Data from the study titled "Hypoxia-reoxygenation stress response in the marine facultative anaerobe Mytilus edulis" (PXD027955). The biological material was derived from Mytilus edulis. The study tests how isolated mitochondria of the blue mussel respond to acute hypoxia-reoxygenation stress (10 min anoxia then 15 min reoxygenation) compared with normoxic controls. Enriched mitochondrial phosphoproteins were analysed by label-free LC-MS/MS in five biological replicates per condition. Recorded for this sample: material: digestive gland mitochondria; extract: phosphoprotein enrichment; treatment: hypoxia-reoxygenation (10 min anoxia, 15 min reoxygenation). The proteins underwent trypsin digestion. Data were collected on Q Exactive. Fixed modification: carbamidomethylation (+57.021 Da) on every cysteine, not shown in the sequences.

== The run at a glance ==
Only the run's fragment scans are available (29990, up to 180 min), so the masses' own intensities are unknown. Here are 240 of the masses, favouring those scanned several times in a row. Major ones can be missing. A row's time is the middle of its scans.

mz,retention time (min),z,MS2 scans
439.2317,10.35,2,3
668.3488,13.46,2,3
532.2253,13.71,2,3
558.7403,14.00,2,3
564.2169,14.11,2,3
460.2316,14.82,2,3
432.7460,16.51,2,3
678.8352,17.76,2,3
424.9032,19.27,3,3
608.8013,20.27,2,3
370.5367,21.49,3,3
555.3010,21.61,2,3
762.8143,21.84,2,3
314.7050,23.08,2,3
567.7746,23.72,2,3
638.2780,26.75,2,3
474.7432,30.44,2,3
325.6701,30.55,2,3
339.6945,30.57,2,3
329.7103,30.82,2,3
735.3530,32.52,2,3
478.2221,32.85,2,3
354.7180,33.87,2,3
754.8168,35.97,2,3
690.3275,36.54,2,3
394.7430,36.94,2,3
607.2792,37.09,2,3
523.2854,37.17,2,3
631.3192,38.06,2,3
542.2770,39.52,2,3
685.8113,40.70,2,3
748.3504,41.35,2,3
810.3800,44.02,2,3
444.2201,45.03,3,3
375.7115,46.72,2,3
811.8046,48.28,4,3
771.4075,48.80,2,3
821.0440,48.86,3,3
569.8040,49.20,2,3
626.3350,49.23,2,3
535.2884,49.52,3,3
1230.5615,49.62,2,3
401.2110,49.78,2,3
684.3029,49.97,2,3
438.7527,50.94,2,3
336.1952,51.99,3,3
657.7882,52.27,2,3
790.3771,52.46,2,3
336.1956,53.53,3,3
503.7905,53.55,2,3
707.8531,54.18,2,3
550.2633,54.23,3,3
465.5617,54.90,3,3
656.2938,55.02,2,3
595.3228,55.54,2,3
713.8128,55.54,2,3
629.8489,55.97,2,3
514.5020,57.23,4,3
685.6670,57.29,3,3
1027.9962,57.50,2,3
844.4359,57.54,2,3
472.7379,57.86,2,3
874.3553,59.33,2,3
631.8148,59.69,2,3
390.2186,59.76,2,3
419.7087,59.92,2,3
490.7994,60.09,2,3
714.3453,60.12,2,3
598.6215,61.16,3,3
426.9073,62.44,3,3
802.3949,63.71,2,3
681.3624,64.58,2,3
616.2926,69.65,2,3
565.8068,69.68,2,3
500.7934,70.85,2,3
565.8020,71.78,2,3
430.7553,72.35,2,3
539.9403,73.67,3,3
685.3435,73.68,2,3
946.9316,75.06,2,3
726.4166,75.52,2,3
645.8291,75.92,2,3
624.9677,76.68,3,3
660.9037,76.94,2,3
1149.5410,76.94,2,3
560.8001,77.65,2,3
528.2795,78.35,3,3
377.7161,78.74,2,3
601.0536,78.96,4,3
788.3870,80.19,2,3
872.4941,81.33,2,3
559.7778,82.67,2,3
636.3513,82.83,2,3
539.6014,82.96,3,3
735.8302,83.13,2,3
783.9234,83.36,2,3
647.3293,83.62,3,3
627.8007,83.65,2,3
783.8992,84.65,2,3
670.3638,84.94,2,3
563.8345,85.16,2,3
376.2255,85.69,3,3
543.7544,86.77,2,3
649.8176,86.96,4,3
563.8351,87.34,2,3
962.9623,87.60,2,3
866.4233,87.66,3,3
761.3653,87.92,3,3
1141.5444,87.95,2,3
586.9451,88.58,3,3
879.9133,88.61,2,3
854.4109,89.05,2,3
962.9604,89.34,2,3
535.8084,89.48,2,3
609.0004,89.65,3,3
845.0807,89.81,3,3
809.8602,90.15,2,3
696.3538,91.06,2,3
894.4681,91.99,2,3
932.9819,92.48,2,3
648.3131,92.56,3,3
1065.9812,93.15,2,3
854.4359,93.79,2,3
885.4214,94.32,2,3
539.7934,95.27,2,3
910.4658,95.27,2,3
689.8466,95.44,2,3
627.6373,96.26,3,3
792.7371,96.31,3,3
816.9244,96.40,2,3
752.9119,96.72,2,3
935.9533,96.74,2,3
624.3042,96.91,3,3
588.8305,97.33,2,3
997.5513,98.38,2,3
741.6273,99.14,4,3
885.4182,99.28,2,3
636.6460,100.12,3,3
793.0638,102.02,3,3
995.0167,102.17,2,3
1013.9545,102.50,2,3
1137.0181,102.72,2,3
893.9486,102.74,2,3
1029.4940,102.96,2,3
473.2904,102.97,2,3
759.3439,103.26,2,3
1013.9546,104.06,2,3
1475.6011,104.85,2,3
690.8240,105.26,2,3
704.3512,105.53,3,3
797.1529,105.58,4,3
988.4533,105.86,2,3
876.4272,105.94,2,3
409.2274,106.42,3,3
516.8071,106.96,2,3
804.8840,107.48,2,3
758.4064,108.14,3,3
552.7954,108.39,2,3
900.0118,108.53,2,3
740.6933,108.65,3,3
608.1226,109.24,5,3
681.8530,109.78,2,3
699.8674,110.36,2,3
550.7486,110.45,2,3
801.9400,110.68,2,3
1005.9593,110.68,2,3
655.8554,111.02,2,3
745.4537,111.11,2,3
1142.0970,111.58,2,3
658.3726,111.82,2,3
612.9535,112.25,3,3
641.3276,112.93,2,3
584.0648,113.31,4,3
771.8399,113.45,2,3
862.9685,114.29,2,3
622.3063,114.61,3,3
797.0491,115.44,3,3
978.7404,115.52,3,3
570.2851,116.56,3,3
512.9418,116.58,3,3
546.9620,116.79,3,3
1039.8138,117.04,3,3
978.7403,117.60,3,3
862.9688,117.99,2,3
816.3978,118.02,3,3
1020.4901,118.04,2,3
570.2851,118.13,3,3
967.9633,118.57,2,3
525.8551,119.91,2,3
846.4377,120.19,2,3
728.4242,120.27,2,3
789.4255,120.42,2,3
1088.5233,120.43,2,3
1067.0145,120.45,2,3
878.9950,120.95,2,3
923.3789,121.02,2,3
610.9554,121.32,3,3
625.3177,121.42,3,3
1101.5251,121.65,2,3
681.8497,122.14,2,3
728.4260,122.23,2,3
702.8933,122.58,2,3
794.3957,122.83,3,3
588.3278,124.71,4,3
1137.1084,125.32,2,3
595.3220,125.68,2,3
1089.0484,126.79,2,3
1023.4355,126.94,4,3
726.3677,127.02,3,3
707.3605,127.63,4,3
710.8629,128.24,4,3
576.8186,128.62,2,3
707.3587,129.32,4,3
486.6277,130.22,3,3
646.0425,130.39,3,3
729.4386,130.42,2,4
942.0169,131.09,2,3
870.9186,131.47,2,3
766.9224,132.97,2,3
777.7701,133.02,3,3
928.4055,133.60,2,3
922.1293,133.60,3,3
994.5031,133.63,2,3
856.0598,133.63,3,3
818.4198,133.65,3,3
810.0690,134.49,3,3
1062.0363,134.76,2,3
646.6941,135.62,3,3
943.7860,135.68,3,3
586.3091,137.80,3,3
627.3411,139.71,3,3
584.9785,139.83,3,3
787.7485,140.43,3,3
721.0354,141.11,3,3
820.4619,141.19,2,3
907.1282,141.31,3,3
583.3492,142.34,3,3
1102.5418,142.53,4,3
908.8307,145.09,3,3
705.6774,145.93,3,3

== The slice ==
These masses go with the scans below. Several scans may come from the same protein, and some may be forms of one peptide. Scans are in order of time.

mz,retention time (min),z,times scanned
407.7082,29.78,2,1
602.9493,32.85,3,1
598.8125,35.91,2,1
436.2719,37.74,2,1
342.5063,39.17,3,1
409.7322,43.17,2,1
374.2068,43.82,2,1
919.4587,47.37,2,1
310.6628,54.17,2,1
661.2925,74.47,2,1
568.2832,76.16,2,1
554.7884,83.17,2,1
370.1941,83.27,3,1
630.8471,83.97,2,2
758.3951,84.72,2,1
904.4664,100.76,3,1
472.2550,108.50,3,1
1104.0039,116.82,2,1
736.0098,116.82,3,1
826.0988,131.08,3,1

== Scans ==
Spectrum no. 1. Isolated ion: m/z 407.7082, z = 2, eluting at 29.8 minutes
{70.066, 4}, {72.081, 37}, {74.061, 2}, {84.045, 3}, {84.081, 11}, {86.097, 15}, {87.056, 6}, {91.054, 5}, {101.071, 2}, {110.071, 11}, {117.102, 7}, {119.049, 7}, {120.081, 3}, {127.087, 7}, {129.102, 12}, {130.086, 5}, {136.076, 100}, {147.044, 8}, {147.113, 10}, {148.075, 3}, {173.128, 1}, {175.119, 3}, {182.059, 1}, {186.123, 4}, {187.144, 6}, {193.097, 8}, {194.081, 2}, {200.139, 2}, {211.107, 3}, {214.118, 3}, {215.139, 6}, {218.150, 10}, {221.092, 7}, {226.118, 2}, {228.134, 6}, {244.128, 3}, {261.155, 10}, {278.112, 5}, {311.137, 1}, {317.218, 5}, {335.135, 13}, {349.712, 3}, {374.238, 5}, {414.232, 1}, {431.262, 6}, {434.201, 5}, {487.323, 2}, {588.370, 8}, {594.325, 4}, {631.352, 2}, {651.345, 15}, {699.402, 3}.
Candidate: YGYNVAK
Reliability: 0.99
Competing matches: none
Peak assignments: [(136.076, "Y immonium"), (72.081, "V immonium"), (651.345, "y6"), (335.135, "internal GYN"), (129.102, "y1-18"), (84.081, "K-17 immonium"), (147.113, "y1"), (218.150, "y2"), (193.097, "a2"), (221.092, "b2"), (431.262, "y4"), (87.056, "N immonium"), (317.218, "y3"), (434.201, "internal GYNV"), (278.112, "internal YN"), (130.086, "y1-17"), (594.325, "y5"), (186.123, "internal NV-28"), (214.118, "internal NV"), (200.139, "y2-18"), (414.232, "y4-17")]

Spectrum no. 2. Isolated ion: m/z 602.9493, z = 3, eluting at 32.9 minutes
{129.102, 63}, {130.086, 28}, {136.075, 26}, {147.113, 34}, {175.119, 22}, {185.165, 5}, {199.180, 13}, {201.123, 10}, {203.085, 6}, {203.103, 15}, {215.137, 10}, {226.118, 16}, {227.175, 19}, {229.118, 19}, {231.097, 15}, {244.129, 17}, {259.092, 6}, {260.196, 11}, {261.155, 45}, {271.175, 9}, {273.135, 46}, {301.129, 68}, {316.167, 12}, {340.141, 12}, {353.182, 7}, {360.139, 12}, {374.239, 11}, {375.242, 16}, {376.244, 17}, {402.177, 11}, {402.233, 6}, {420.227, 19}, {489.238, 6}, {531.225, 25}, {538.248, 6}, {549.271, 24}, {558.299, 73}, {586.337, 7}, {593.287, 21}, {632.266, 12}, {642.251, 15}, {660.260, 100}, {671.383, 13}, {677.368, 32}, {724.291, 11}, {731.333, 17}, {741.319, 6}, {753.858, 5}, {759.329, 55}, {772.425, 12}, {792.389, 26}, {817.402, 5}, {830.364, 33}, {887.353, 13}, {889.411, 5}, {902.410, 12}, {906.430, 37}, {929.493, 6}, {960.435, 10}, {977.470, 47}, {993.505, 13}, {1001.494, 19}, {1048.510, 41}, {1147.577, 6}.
Candidate: HYTEEVAANDKECIK
Reliability: 0.99
Competing matches: none
Peak assignments: [(660.260, "b5"), (301.129, "b2"), (129.102, "y1-18"), (759.329, "b6"), (977.470, "y8"), (273.135, "a2"), (1048.510, "y9"), (906.430, "y7"), (147.113, "y1"), (830.364, "b7"), (677.368, "y5"), (130.086, "y1-17"), (136.075, "Y immonium"), (792.389, "y6"), (531.225, "b4"), (549.271, "y4"), (420.227, "y3"), (229.118, "internal EV"), (731.333, "a6"), (244.129, "internal DK"), (203.103, "internal TE-28"), (642.251, "b5-18"), (231.097, "internal TE"), (360.139, "internal TEE"), (632.266, "a5"), (402.177, "b3"), (260.196, "y2"), (201.123, "internal EV-28"), (960.435, "y8-17"), (259.092, "internal EE"), (741.319, "b6-18"), (489.238, "y8(2+)"), (1147.577, "y10"), (889.411, "y7-17"), (753.858, "y13(2+)")]

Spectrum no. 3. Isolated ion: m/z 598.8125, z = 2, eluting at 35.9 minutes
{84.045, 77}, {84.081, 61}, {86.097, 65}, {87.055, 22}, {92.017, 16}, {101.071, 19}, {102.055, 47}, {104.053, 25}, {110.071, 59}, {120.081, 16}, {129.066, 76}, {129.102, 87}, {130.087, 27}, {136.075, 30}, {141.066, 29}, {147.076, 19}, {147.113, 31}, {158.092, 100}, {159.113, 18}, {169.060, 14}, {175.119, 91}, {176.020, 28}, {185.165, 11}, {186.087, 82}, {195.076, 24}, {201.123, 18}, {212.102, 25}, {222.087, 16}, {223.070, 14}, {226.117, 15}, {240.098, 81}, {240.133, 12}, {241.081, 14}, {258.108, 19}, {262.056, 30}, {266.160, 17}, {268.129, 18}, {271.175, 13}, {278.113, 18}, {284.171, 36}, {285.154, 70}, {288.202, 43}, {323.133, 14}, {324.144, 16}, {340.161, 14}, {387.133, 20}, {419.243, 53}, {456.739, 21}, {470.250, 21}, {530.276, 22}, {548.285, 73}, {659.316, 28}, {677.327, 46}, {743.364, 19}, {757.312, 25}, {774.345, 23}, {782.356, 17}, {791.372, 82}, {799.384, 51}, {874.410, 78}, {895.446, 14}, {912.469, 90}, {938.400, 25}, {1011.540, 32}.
Candidate: NAVLNNTWHK
Reliability: 0.99
Competing matches: none
Peak assignments: [(158.092, "a2"), (912.469, "y7"), (129.102, "y1-18"), (186.087, "b2"), (285.154, "b3"), (86.097, "L/I immonium"), (84.081, "K-17 immonium"), (110.071, "H immonium"), (799.384, "y6"), (284.171, "y2"), (1011.540, "y8"), (147.113, "y1"), (130.087, "y1-17"), (87.055, "a1"), (470.250, "y3"), (456.739, "y7(2+)"), (268.129, "b3-17"), (782.356, "y6-17"), (266.160, "y2-18"), (895.446, "b8-18"), (169.060, "b2-17")]

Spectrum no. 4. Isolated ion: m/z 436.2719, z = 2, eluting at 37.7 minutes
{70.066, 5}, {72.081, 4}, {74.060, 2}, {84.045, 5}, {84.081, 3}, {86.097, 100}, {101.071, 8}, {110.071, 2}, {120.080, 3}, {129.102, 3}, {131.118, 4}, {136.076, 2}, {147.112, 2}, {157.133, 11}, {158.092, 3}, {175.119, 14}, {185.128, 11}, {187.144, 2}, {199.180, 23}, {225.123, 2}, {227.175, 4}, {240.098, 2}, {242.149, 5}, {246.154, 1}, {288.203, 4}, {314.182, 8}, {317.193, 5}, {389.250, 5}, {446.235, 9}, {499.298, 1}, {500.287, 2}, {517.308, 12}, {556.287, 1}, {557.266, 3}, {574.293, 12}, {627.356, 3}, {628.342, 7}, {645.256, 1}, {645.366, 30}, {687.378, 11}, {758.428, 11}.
Candidate: ILQQTLR
Reliability: 0.60
Competing matches: LLQQTLR - 0.25; LIQQTIR - 0.10
The I/L forms fit the peaks equally well.
Peak assignments for the leading candidate: [(86.097, "L/I immonium"), (645.366, "y5"), (199.180, "a2"), (175.119, "y1"), (517.308, "y4"), (314.182, "y5-18(2+)"), (101.071, "Q immonium"), (628.342, "y5-17"), (389.250, "y3"), (242.149, "internal LQ"), (84.045, "Q-17 immonium"), (288.203, "y2"), (227.175, "b2"), (158.092, "y1-17"), (627.356, "y5-18"), (500.287, "y4-17"), (74.060, "T immonium"), (499.298, "y4-18")]

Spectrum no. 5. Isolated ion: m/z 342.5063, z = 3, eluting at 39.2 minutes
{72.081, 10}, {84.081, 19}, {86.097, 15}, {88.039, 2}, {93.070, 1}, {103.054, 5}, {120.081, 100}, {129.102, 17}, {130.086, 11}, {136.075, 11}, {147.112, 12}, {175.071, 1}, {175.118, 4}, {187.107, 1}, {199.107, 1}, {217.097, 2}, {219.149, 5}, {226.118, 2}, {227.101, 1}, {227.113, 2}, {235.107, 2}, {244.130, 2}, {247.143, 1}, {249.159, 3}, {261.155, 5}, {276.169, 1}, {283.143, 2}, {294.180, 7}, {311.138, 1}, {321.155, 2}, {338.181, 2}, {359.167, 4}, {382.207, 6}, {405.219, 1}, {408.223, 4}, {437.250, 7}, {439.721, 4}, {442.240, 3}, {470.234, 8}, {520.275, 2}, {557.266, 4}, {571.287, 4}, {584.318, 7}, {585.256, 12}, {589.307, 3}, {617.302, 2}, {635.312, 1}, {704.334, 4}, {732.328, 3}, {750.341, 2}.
Candidate: FDSRPEFK
Reliability: 0.99
Competing matches: none
Peak assignments: [(120.081, "F immonium"), (84.081, "K-17 immonium"), (129.102, "y1-18"), (147.112, "y1"), (130.086, "y1-17"), (470.234, "internal SRPE"), (294.180, "y2"), (382.207, "y6(2+)"), (439.721, "y7(2+)"), (704.334, "a6"), (359.167, "internal DSR"), (732.328, "b6"), (520.275, "y4"), (235.107, "a2"), (88.039, "D immonium"), (199.107, "internal PE-28"), (227.101, "internal PE"), (276.169, "y2-18")]

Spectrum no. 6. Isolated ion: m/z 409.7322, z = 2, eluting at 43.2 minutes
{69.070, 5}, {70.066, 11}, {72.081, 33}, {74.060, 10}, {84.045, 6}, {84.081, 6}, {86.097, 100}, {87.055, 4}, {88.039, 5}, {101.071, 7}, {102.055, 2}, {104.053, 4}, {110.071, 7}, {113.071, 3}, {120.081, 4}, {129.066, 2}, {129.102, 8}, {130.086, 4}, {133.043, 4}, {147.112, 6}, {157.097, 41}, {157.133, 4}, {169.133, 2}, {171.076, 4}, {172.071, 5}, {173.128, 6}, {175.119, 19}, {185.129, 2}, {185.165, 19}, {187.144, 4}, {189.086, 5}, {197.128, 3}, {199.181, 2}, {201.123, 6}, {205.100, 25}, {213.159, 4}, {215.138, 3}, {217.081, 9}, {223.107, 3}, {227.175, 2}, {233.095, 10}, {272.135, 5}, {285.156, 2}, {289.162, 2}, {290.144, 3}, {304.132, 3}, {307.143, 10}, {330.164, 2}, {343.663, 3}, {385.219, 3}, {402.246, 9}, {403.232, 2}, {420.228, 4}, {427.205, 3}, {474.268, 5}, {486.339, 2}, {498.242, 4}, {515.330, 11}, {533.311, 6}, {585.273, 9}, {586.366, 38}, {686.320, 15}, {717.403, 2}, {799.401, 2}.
Candidate: TMAIINR
Reliability: 0.99
Competing matches: none
Peak assignments: [(86.097, "L/I immonium"), (586.366, "y5"), (205.100, "a2"), (175.119, "y1"), (515.330, "y4"), (74.060, "a1"), (233.095, "b2"), (402.246, "y3"), (272.135, "y2-17"), (157.133, "internal AI-28"), (104.053, "M immonium"), (87.055, "N immonium"), (304.132, "b3"), (385.219, "y3-17"), (717.403, "y6"), (199.181, "internal II-28"), (289.162, "y2"), (185.129, "internal AI"), (227.175, "internal II")]
Probable co-eluting peptide: VITDITSAHDR (3+, m/z 409.88): b2 213.159, y2 290.144, y3 427.205, y4 498.242, y5 585.273, y6 686.320, y7 799.401

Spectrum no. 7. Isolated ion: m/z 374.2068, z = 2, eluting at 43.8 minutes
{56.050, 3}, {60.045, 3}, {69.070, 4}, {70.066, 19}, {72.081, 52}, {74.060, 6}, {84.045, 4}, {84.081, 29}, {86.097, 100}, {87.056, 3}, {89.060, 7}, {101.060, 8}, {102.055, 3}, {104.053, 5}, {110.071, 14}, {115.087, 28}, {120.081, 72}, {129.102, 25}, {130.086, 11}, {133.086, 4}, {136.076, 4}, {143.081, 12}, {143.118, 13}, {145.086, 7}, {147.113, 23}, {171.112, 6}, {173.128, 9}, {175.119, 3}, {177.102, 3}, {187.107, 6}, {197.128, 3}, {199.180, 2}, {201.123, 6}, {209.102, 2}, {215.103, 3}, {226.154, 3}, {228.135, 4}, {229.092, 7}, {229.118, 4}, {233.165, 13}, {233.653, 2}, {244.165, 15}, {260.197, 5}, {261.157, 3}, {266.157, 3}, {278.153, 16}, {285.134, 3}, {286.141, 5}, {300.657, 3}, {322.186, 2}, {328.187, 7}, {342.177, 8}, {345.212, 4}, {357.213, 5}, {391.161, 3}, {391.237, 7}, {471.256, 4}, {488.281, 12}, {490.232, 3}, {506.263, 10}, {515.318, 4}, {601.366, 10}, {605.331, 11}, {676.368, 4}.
Candidate: AAVDIMK
Reliability: 0.99
Competing matches: none
Peak assignments: [(86.097, "L/I immonium"), (72.081, "V immonium"), (84.081, "K-17 immonium"), (115.087, "a2"), (129.102, "y1-18"), (147.113, "y1"), (278.153, "y2"), (143.118, "internal AV-28"), (143.081, "b2"), (130.086, "y1-17"), (605.331, "y5"), (506.263, "y4"), (391.237, "y3"), (328.187, "internal VDI"), (201.123, "internal DI-28"), (171.112, "internal AV"), (187.107, "internal VD-28"), (104.053, "M immonium"), (286.141, "internal AVD"), (676.368, "y6"), (229.118, "internal DI"), (215.103, "internal VD")]
Probable co-eluting peptide: M[+15.9949]KDVLGITPK (3+, m/z 373.21): y2 244.165, y3 345.212, b3 391.161, b4 490.232, y5 515.318

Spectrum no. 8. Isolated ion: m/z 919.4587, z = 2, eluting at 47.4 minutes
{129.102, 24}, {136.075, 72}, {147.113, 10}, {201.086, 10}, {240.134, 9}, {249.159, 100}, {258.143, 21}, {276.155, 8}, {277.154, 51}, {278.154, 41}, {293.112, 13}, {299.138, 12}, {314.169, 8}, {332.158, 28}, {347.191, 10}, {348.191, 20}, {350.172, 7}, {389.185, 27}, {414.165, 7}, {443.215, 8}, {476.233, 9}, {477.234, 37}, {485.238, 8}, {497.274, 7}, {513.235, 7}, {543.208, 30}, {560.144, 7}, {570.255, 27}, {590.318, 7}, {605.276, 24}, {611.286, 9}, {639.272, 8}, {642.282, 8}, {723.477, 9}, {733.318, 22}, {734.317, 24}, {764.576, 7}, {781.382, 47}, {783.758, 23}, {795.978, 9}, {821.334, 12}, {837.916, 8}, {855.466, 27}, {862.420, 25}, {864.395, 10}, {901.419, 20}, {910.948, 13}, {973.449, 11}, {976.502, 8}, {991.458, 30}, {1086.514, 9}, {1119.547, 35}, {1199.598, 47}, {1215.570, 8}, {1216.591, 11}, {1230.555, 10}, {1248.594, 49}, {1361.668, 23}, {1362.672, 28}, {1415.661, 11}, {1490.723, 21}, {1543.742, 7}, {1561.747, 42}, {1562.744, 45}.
Candidate: YIAEIEKEKEEEAEK
Reliability: 0.99
Competing matches: none
Peak assignments: [(249.159, "a2"), (136.075, "Y immonium"), (277.154, "b2"), (1248.594, "y10"), (781.382, "y13(2+)"), (1562.744, "b13"), (1561.747, "y13"), (477.234, "b4"), (1119.547, "y9"), (991.458, "y8"), (1362.672, "b11"), (862.420, "y7"), (129.102, "y1-18"), (734.317, "y6"), (605.276, "y5"), (1361.668, "y11"), (1490.723, "y12"), (258.143, "y2-18"), (348.191, "b3"), (910.948, "precursor-17(2+)"), (1216.591, "b10-17"), (973.449, "y8-18"), (201.086, "internal AE"), (147.113, "y1"), (347.191, "y3"), (476.233, "y4"), (443.215, "internal AEIE"), (276.155, "y2"), (976.502, "b8"), (837.916, "y14(2+)"), (314.169, "internal IAE"), (1543.742, "y13-18"), (590.318, "b5")]

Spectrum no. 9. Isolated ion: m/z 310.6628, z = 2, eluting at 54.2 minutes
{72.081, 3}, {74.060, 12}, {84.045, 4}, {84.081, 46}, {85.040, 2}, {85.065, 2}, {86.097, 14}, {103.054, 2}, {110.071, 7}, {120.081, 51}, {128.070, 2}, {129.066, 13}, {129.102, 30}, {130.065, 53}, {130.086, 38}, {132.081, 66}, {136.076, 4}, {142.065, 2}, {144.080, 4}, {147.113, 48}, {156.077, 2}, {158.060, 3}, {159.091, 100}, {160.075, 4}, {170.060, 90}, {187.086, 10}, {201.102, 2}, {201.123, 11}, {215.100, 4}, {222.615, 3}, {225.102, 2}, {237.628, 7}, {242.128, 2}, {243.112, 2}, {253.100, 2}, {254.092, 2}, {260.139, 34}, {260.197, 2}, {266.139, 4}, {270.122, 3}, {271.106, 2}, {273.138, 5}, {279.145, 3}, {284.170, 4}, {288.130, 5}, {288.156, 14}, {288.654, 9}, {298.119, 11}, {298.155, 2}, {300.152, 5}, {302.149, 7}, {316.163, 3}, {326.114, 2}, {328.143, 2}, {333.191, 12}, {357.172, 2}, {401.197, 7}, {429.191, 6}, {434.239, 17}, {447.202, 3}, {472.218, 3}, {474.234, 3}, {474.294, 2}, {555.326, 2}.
Candidate: unidentified

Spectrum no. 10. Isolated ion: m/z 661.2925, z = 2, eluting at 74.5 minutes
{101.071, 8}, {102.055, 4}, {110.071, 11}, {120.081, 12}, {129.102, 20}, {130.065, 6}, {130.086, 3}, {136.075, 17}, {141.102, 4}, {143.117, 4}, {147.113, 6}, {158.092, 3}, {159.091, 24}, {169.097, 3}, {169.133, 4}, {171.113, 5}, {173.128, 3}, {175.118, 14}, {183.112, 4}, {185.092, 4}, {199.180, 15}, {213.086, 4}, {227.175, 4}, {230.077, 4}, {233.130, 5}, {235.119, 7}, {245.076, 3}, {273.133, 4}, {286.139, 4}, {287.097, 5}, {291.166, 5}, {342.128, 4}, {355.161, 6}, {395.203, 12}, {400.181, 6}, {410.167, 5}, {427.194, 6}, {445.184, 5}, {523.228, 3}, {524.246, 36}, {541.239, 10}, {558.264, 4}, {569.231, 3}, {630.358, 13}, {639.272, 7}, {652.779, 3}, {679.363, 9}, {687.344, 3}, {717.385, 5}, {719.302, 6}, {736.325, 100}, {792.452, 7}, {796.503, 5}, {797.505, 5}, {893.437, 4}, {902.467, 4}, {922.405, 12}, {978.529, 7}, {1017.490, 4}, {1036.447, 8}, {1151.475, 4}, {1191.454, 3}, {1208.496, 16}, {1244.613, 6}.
Candidate: IGDNWPDEGYR
Reliability: 0.99
Competing matches: none
Peak assignments: [(736.325, "y6"), (524.246, "y4"), (159.091, "W immonium"), (136.075, "Y immonium"), (1208.496, "y10"), (175.118, "y1"), (395.203, "y3"), (922.405, "y7"), (1036.447, "y8"), (639.272, "y5"), (719.302, "y6-17"), (400.181, "b4"), (171.113, "b2"), (287.097, "internal GDN"), (286.139, "b3"), (102.055, "E immonium"), (213.086, "internal PD"), (1151.475, "y9"), (230.077, "internal DN"), (143.117, "a2"), (185.092, "internal PD-28"), (342.128, "internal PDE"), (158.092, "y1-17"), (245.076, "internal DE"), (569.231, "b5-17"), (652.779, "precursor-17(2+)")]

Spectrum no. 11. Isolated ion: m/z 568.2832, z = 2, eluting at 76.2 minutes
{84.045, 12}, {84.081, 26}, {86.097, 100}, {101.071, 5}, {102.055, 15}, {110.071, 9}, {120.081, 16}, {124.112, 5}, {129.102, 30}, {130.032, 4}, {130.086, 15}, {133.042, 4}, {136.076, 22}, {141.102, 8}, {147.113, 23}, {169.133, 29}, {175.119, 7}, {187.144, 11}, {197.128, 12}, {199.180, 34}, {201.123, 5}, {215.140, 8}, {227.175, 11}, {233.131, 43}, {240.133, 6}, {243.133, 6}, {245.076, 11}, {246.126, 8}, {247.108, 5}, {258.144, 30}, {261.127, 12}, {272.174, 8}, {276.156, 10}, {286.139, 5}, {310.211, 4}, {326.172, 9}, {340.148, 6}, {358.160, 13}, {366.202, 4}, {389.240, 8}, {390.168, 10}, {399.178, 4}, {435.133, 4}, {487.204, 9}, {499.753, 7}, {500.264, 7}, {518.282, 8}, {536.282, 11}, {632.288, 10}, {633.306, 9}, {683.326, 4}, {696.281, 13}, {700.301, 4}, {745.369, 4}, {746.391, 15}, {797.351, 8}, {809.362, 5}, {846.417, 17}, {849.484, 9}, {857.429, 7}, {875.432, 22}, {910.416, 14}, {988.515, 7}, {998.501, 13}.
Candidate: M[+15.9949]LELDEIEK
Reliability: 0.99
Competing matches: none
Peak assignments: [(86.097, "L/I immonium"), (233.131, "a2"), (258.144, "y2-18"), (129.102, "y1-18"), (84.081, "K-17 immonium"), (147.113, "y1"), (875.432, "y7"), (746.391, "y6"), (102.055, "E immonium"), (130.086, "y1-17"), (358.160, "internal ELD"), (261.127, "b2"), (197.128, "b2-64"), (84.045, "E-18 immonium"), (536.282, "precursor-64(2+)"), (276.156, "y2"), (390.168, "b3"), (633.306, "y5"), (326.172, "b3-64"), (487.204, "internal ELDE"), (389.240, "y3"), (518.282, "y4"), (500.264, "y4-18"), (857.429, "y7-18"), (988.515, "y8"), (340.148, "internal ELD-18"), (683.326, "b6-64")]

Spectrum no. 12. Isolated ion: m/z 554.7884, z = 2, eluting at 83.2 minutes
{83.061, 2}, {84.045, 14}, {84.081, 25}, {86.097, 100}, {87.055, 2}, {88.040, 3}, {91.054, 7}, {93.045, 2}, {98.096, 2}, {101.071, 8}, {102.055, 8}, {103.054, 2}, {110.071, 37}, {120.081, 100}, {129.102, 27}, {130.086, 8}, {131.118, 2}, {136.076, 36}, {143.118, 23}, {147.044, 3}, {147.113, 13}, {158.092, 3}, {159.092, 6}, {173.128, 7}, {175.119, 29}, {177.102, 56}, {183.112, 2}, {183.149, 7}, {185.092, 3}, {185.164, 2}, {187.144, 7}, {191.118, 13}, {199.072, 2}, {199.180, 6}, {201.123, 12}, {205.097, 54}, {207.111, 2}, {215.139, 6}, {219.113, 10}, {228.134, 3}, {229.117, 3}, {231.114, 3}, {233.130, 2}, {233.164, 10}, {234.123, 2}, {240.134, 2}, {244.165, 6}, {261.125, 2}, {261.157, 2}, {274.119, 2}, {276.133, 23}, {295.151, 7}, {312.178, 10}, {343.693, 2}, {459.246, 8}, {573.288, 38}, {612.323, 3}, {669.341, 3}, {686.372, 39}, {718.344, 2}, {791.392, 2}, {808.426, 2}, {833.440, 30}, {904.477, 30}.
Candidate: GFAFINFHR
Reliability: 0.99
Competing matches: none
Peak assignments: [(86.097, "L/I immonium"), (120.081, "F immonium"), (177.102, "a2"), (205.097, "b2"), (686.372, "y5"), (573.288, "y4"), (110.071, "H immonium"), (904.477, "y7"), (833.440, "y6"), (175.119, "y1"), (276.133, "b3"), (191.118, "internal FA-28"), (233.164, "internal FI-28"), (312.178, "y2"), (219.113, "internal FA"), (459.246, "y3"), (295.151, "y2-17"), (158.092, "y1-17"), (228.134, "internal IN"), (669.341, "y5-17"), (261.157, "internal FI"), (343.693, "y5(2+)"), (87.055, "N immonium")]

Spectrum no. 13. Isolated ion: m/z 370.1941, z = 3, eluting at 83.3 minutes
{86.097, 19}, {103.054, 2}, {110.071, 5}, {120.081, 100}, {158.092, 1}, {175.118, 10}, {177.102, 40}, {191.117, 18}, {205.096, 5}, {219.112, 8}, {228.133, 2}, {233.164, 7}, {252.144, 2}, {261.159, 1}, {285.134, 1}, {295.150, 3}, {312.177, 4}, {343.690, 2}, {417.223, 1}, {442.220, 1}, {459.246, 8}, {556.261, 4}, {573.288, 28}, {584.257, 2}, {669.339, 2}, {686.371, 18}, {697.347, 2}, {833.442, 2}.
Same neutral mass as scan 12, at another charge and at about the same time. Shared peaks include that scan's b2, y1, y2, y3, y4, y5, y5(2+) and y6.
Candidate: GFAFINFHR
Reliability: 0.99
Competing matches: none
Peak assignments: [(120.081, "F immonium"), (177.102, "a2"), (573.288, "y4"), (86.097, "L/I immonium"), (191.117, "internal FA-28"), (686.371, "y5"), (175.118, "y1"), (459.246, "y3"), (219.112, "internal FA"), (233.164, "internal FI-28"), (205.096, "b2"), (110.071, "H immonium"), (312.177, "y2"), (556.261, "y4-17"), (295.150, "y2-17"), (343.690, "y5(2+)"), (669.339, "y5-17"), (833.442, "y6"), (228.133, "internal IN"), (417.223, "y6(2+)"), (442.220, "y3-17"), (158.092, "y1-17"), (285.134, "internal FH"), (261.159, "internal FI")]

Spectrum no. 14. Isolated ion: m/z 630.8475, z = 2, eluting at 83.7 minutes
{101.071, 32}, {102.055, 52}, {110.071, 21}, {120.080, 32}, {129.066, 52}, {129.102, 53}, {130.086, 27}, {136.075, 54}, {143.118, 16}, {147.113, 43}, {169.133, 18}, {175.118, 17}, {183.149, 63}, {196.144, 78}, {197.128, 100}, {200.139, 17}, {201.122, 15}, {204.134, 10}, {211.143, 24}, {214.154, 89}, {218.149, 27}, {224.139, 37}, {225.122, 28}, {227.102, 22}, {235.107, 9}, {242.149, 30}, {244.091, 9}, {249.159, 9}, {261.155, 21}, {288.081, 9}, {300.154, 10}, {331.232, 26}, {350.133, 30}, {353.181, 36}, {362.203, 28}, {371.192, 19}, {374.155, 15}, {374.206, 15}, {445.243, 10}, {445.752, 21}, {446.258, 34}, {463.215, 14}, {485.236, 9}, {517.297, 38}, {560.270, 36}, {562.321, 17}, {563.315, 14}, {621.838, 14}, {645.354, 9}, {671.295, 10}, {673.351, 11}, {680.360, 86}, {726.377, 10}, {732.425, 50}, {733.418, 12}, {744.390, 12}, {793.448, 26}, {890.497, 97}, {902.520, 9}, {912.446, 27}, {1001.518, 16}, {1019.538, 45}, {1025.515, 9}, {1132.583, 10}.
Candidate: no reliable match

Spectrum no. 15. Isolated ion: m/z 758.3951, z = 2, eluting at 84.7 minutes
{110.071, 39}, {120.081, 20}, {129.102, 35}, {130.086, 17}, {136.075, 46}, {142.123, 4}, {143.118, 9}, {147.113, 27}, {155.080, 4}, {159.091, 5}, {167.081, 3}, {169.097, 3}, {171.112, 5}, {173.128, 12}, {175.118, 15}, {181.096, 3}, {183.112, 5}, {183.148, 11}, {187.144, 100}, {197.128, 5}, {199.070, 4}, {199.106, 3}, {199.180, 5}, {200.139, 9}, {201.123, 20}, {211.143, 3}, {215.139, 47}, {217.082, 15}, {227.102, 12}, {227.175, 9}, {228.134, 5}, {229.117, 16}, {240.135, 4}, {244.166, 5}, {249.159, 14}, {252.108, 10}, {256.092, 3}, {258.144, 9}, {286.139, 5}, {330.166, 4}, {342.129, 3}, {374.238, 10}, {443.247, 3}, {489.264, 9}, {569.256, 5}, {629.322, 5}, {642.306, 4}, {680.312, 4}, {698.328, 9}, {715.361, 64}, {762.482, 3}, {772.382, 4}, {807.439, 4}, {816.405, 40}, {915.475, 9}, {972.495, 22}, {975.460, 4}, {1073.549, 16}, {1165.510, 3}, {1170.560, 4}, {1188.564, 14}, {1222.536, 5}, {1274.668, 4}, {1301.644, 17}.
Candidate: TILDTGVTPEDNLK
Reliability: 0.90
Competing matches: none
Peak assignments: [(187.144, "a2"), (715.361, "y6"), (215.139, "b2"), (816.405, "y7"), (129.102, "y1-18"), (147.113, "y1"), (972.495, "y9"), (201.123, "internal VT"), (130.086, "y1-17"), (1301.644, "y12"), (1073.549, "y10"), (229.117, "internal LD"), (217.082, "internal DT"), (1188.564, "y11"), (227.102, "internal PE"), (173.128, "internal VT-28"), (374.238, "y3"), (698.328, "y6-17"), (489.264, "y4"), (200.139, "internal NL-28"), (915.475, "y8"), (227.175, "internal IL"), (258.144, "internal TGV"), (228.134, "internal NL"), (171.112, "internal TP-28"), (197.128, "b2-18"), (199.180, "internal IL-28"), (183.112, "internal VT-18"), (569.256, "internal PEDNL"), (240.135, "internal TGV-18"), (330.166, "internal LDT"), (199.070, "internal DT-18"), (1170.560, "y11-18"), (342.129, "internal PED"), (181.096, "internal TP-18"), (199.106, "internal TP"), (443.247, "b4")]

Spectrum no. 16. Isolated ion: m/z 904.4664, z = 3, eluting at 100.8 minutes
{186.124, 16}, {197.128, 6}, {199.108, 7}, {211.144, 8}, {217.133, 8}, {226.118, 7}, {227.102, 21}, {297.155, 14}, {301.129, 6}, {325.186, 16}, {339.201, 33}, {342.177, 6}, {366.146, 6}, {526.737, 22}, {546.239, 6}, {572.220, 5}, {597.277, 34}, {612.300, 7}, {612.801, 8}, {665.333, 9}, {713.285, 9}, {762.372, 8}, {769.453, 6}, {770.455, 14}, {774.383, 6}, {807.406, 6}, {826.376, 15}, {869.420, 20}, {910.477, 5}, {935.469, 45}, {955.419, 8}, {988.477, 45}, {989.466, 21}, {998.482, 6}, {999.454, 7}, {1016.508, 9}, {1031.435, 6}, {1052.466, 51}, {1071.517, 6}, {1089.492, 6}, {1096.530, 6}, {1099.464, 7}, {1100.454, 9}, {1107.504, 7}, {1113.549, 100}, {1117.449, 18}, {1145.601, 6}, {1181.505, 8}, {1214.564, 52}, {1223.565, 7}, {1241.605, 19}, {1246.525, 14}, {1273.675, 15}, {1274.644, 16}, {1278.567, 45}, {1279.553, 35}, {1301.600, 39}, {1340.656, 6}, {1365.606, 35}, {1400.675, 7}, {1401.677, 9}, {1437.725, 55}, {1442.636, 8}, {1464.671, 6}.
Candidate: no reliable match

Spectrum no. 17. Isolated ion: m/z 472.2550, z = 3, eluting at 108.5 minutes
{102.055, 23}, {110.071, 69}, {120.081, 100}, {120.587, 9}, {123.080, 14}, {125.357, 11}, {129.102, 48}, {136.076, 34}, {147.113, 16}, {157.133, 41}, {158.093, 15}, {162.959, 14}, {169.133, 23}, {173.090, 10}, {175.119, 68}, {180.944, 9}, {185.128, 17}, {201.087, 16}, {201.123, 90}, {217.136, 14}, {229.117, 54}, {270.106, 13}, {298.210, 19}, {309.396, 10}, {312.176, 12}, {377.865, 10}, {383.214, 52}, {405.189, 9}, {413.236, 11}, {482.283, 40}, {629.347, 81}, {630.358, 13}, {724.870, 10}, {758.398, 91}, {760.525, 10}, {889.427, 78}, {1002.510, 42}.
Candidate: VEALLMEFVAHR
Reliability: 0.99
Competing matches: none
Peak assignments: [(120.081, "F immonium"), (758.398, "y6"), (201.123, "a2"), (629.347, "y5"), (889.427, "y7"), (110.071, "H immonium"), (175.119, "y1"), (229.117, "b2"), (383.214, "y3"), (1002.510, "y8"), (157.133, "internal AL-28"), (482.283, "y4"), (102.055, "E immonium"), (298.210, "internal ALL"), (185.128, "internal AL"), (201.087, "internal EA"), (158.093, "y1-17"), (312.176, "y2"), (413.236, "b4"), (173.090, "internal EA-28")]

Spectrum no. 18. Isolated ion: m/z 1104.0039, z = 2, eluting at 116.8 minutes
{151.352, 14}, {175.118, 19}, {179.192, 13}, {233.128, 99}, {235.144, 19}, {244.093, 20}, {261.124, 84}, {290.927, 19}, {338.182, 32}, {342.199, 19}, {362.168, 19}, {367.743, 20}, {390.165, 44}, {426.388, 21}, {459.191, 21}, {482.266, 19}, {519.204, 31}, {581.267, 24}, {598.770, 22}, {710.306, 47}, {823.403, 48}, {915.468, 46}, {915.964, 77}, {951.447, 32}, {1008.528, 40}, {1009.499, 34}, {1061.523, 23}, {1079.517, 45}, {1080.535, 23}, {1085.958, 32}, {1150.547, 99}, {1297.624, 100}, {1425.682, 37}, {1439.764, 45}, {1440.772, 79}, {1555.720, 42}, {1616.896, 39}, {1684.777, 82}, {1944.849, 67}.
Candidate: YVPYEEQFAQQIENEYR via the M+1 peak
Reliability: 0.50
Competing matches: YVPYEEQ[+0.9840]FAQQIENEYR - 0.20
Deamidation and a 13C precursor both add about 1 Da.
Peak assignments for the leading candidate: [(1297.624, "y10"), (1150.547, "y9"), (823.403, "y6"), (710.306, "y5"), (1079.517, "y8"), (390.165, "internal PYE"), (1425.682, "y11"), (338.182, "y2"), (951.447, "y7"), (519.204, "internal PYEE"), (581.267, "y4"), (235.144, "a2"), (175.118, "y1")]

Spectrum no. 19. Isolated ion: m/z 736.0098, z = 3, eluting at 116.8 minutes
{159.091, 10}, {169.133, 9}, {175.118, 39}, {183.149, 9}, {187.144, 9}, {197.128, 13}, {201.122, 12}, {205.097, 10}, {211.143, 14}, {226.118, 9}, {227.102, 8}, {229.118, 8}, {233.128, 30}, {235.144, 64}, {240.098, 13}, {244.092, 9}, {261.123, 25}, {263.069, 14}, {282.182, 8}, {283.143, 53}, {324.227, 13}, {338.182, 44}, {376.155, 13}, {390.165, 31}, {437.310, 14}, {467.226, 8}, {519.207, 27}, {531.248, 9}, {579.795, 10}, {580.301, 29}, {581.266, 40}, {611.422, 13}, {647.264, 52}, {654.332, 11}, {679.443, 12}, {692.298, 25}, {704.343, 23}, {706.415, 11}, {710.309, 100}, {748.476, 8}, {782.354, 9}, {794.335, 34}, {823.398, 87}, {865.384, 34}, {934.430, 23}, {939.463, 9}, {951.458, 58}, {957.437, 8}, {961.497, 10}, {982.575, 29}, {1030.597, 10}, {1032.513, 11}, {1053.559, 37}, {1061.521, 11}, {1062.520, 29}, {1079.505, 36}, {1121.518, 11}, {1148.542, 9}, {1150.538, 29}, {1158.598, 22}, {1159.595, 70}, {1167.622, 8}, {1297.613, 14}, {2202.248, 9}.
Candidate: YVPYEEQFAQQIENEYR
Reliability: 0.98
Competing matches: none
Peak assignments: [(710.309, "y5"), (823.398, "y6"), (235.144, "a2"), (951.458, "y7"), (647.264, "internal PYEEQ"), (338.182, "y2"), (581.266, "y4"), (175.118, "y1"), (1079.505, "y8"), (794.335, "internal PYEEQF"), (390.165, "internal PYE"), (233.128, "internal PY-28"), (1150.538, "y9"), (519.207, "internal PYEE"), (261.123, "internal PY"), (692.298, "y5-18"), (704.343, "y11-18(2+)"), (934.430, "y7-17"), (1297.613, "y10"), (197.128, "internal VP"), (531.248, "y8-18(2+)"), (169.133, "internal VP-28"), (244.092, "internal EN"), (467.226, "y3")]

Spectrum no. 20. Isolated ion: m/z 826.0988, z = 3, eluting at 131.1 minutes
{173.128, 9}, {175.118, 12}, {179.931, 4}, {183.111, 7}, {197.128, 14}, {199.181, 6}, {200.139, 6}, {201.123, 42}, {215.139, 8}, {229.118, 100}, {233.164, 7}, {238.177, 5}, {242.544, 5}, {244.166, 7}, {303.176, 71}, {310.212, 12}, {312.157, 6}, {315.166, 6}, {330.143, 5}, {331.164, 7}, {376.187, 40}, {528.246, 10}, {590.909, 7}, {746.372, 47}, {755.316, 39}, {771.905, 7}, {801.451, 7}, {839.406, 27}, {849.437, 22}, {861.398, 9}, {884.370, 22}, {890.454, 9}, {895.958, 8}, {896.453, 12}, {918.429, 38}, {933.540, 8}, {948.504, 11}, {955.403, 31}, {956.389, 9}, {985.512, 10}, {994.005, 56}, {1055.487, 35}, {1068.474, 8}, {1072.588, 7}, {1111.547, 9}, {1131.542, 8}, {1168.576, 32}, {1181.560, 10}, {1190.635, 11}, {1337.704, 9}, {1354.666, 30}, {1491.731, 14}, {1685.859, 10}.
Candidate: VEFLPVLWHSVLHGDATGVDQR via the M+1 peak
Reliability: 0.99
Competing matches: none
Peak assignments: [(229.118, "b2"), (303.176, "y2"), (994.005, "y18(2+)"), (746.372, "y7"), (201.123, "a2"), (376.187, "b3"), (918.429, "y9"), (1055.487, "y10"), (1168.576, "y11"), (1354.666, "y13"), (839.406, "y15(2+)"), (197.128, "internal PV"), (1491.731, "y14"), (175.118, "y1"), (896.453, "y16(2+) 13C"), (310.212, "internal LPV"), (1190.635, "b10-18"), (985.512, "y18-17(2+)"), (528.246, "y10(2+)"), (861.398, "y8"), (895.958, "y16(2+)")]

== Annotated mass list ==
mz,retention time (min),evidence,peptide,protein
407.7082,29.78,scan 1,YGYNVAK,B3GALTL (A0A8S3TAM0)
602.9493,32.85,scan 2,HYTEEVAANDKECIK,Proteasome subunit alpha type (A0A8S3UW39)
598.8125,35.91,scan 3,NAVLNNTWHK,"SEC23-interacting protein,Phospholipase DDHD2 (A0A8S3VJI1)"
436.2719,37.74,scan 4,ILQQTLR (I or L uncertain),Torsin (A0A8S3V417)
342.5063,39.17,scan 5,FDSRPEFK,B3GALTL (A0A8S3TAM0)
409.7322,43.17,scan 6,TMAIINR,B3GALTL (A0A8S3TAM0)
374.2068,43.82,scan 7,AAVDIMK,B3GALTL (A0A8S3TAM0)
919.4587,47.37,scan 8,YIAEIEKEKEEEAEK,Proteasome subunit alpha type (A0A8S3UW39)
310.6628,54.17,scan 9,unknown,-
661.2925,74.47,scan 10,IGDNWPDEGYR,B3GALTL (A0A8S3TAM0)
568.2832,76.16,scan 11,M[+15.9949]LELDEIEK,Proteasome subunit alpha type (A0A8S3UW39)
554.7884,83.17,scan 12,GFAFINFHR,Eukaryotic translation initiation factor 3 subunit G (A0A8S3T8U1)
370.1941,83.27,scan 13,GFAFINFHR,Eukaryotic translation initiation factor 3 subunit G (A0A8S3T8U1)
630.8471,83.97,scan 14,unknown,-
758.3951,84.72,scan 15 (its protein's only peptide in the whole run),TILDTGVTPEDNLK,GPR158 (A0A8S3TJS3) (rests on one peptide)
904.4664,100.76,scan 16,unknown,-
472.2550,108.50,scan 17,VEALLMEFVAHR,Methyltransferase FkbM domain-containing protein (A0A8S3RF50)
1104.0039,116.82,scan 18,YVPYEEQFAQQIENEYR via the M+1 peak (uncertain),"SEC23-interacting protein,Phospholipase DDHD2 (A0A8S3VJI1), if the peptide is right"
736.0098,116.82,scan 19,YVPYEEQFAQQIENEYR,"SEC23-interacting protein,Phospholipase DDHD2 (A0A8S3VJI1)"
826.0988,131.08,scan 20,VEFLPVLWHSVLHGDATGVDQR via the M+1 peak,"SEC23-interacting protein,Phospholipase DDHD2 (A0A8S3VJI1)"

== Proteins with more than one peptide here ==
- Scans 1, 5, 6, 7 and 10: 5 peptides of B3GALTL (MEDL_43662, A0A8S3TAM0). These scans cover residues 193-203, 309-323, 361-367 and 386-392 of its 480 residues.
- Scans 2, 8 and 11: 3 peptides of Proteasome subunit alpha type (MEDL_61506, A0A8S3UW39). These scans cover residues 89-103 and 133-156 of its 161 residues.
- Scans 3, 19 and 20: 3 peptides of SEC23-interacting protein,Phospholipase DDHD2 (MEDL_67739, A0A8S3VJI1). These scans cover residues 373-399 and 518-539 of its 745 residues. Scan 18 may belong here too.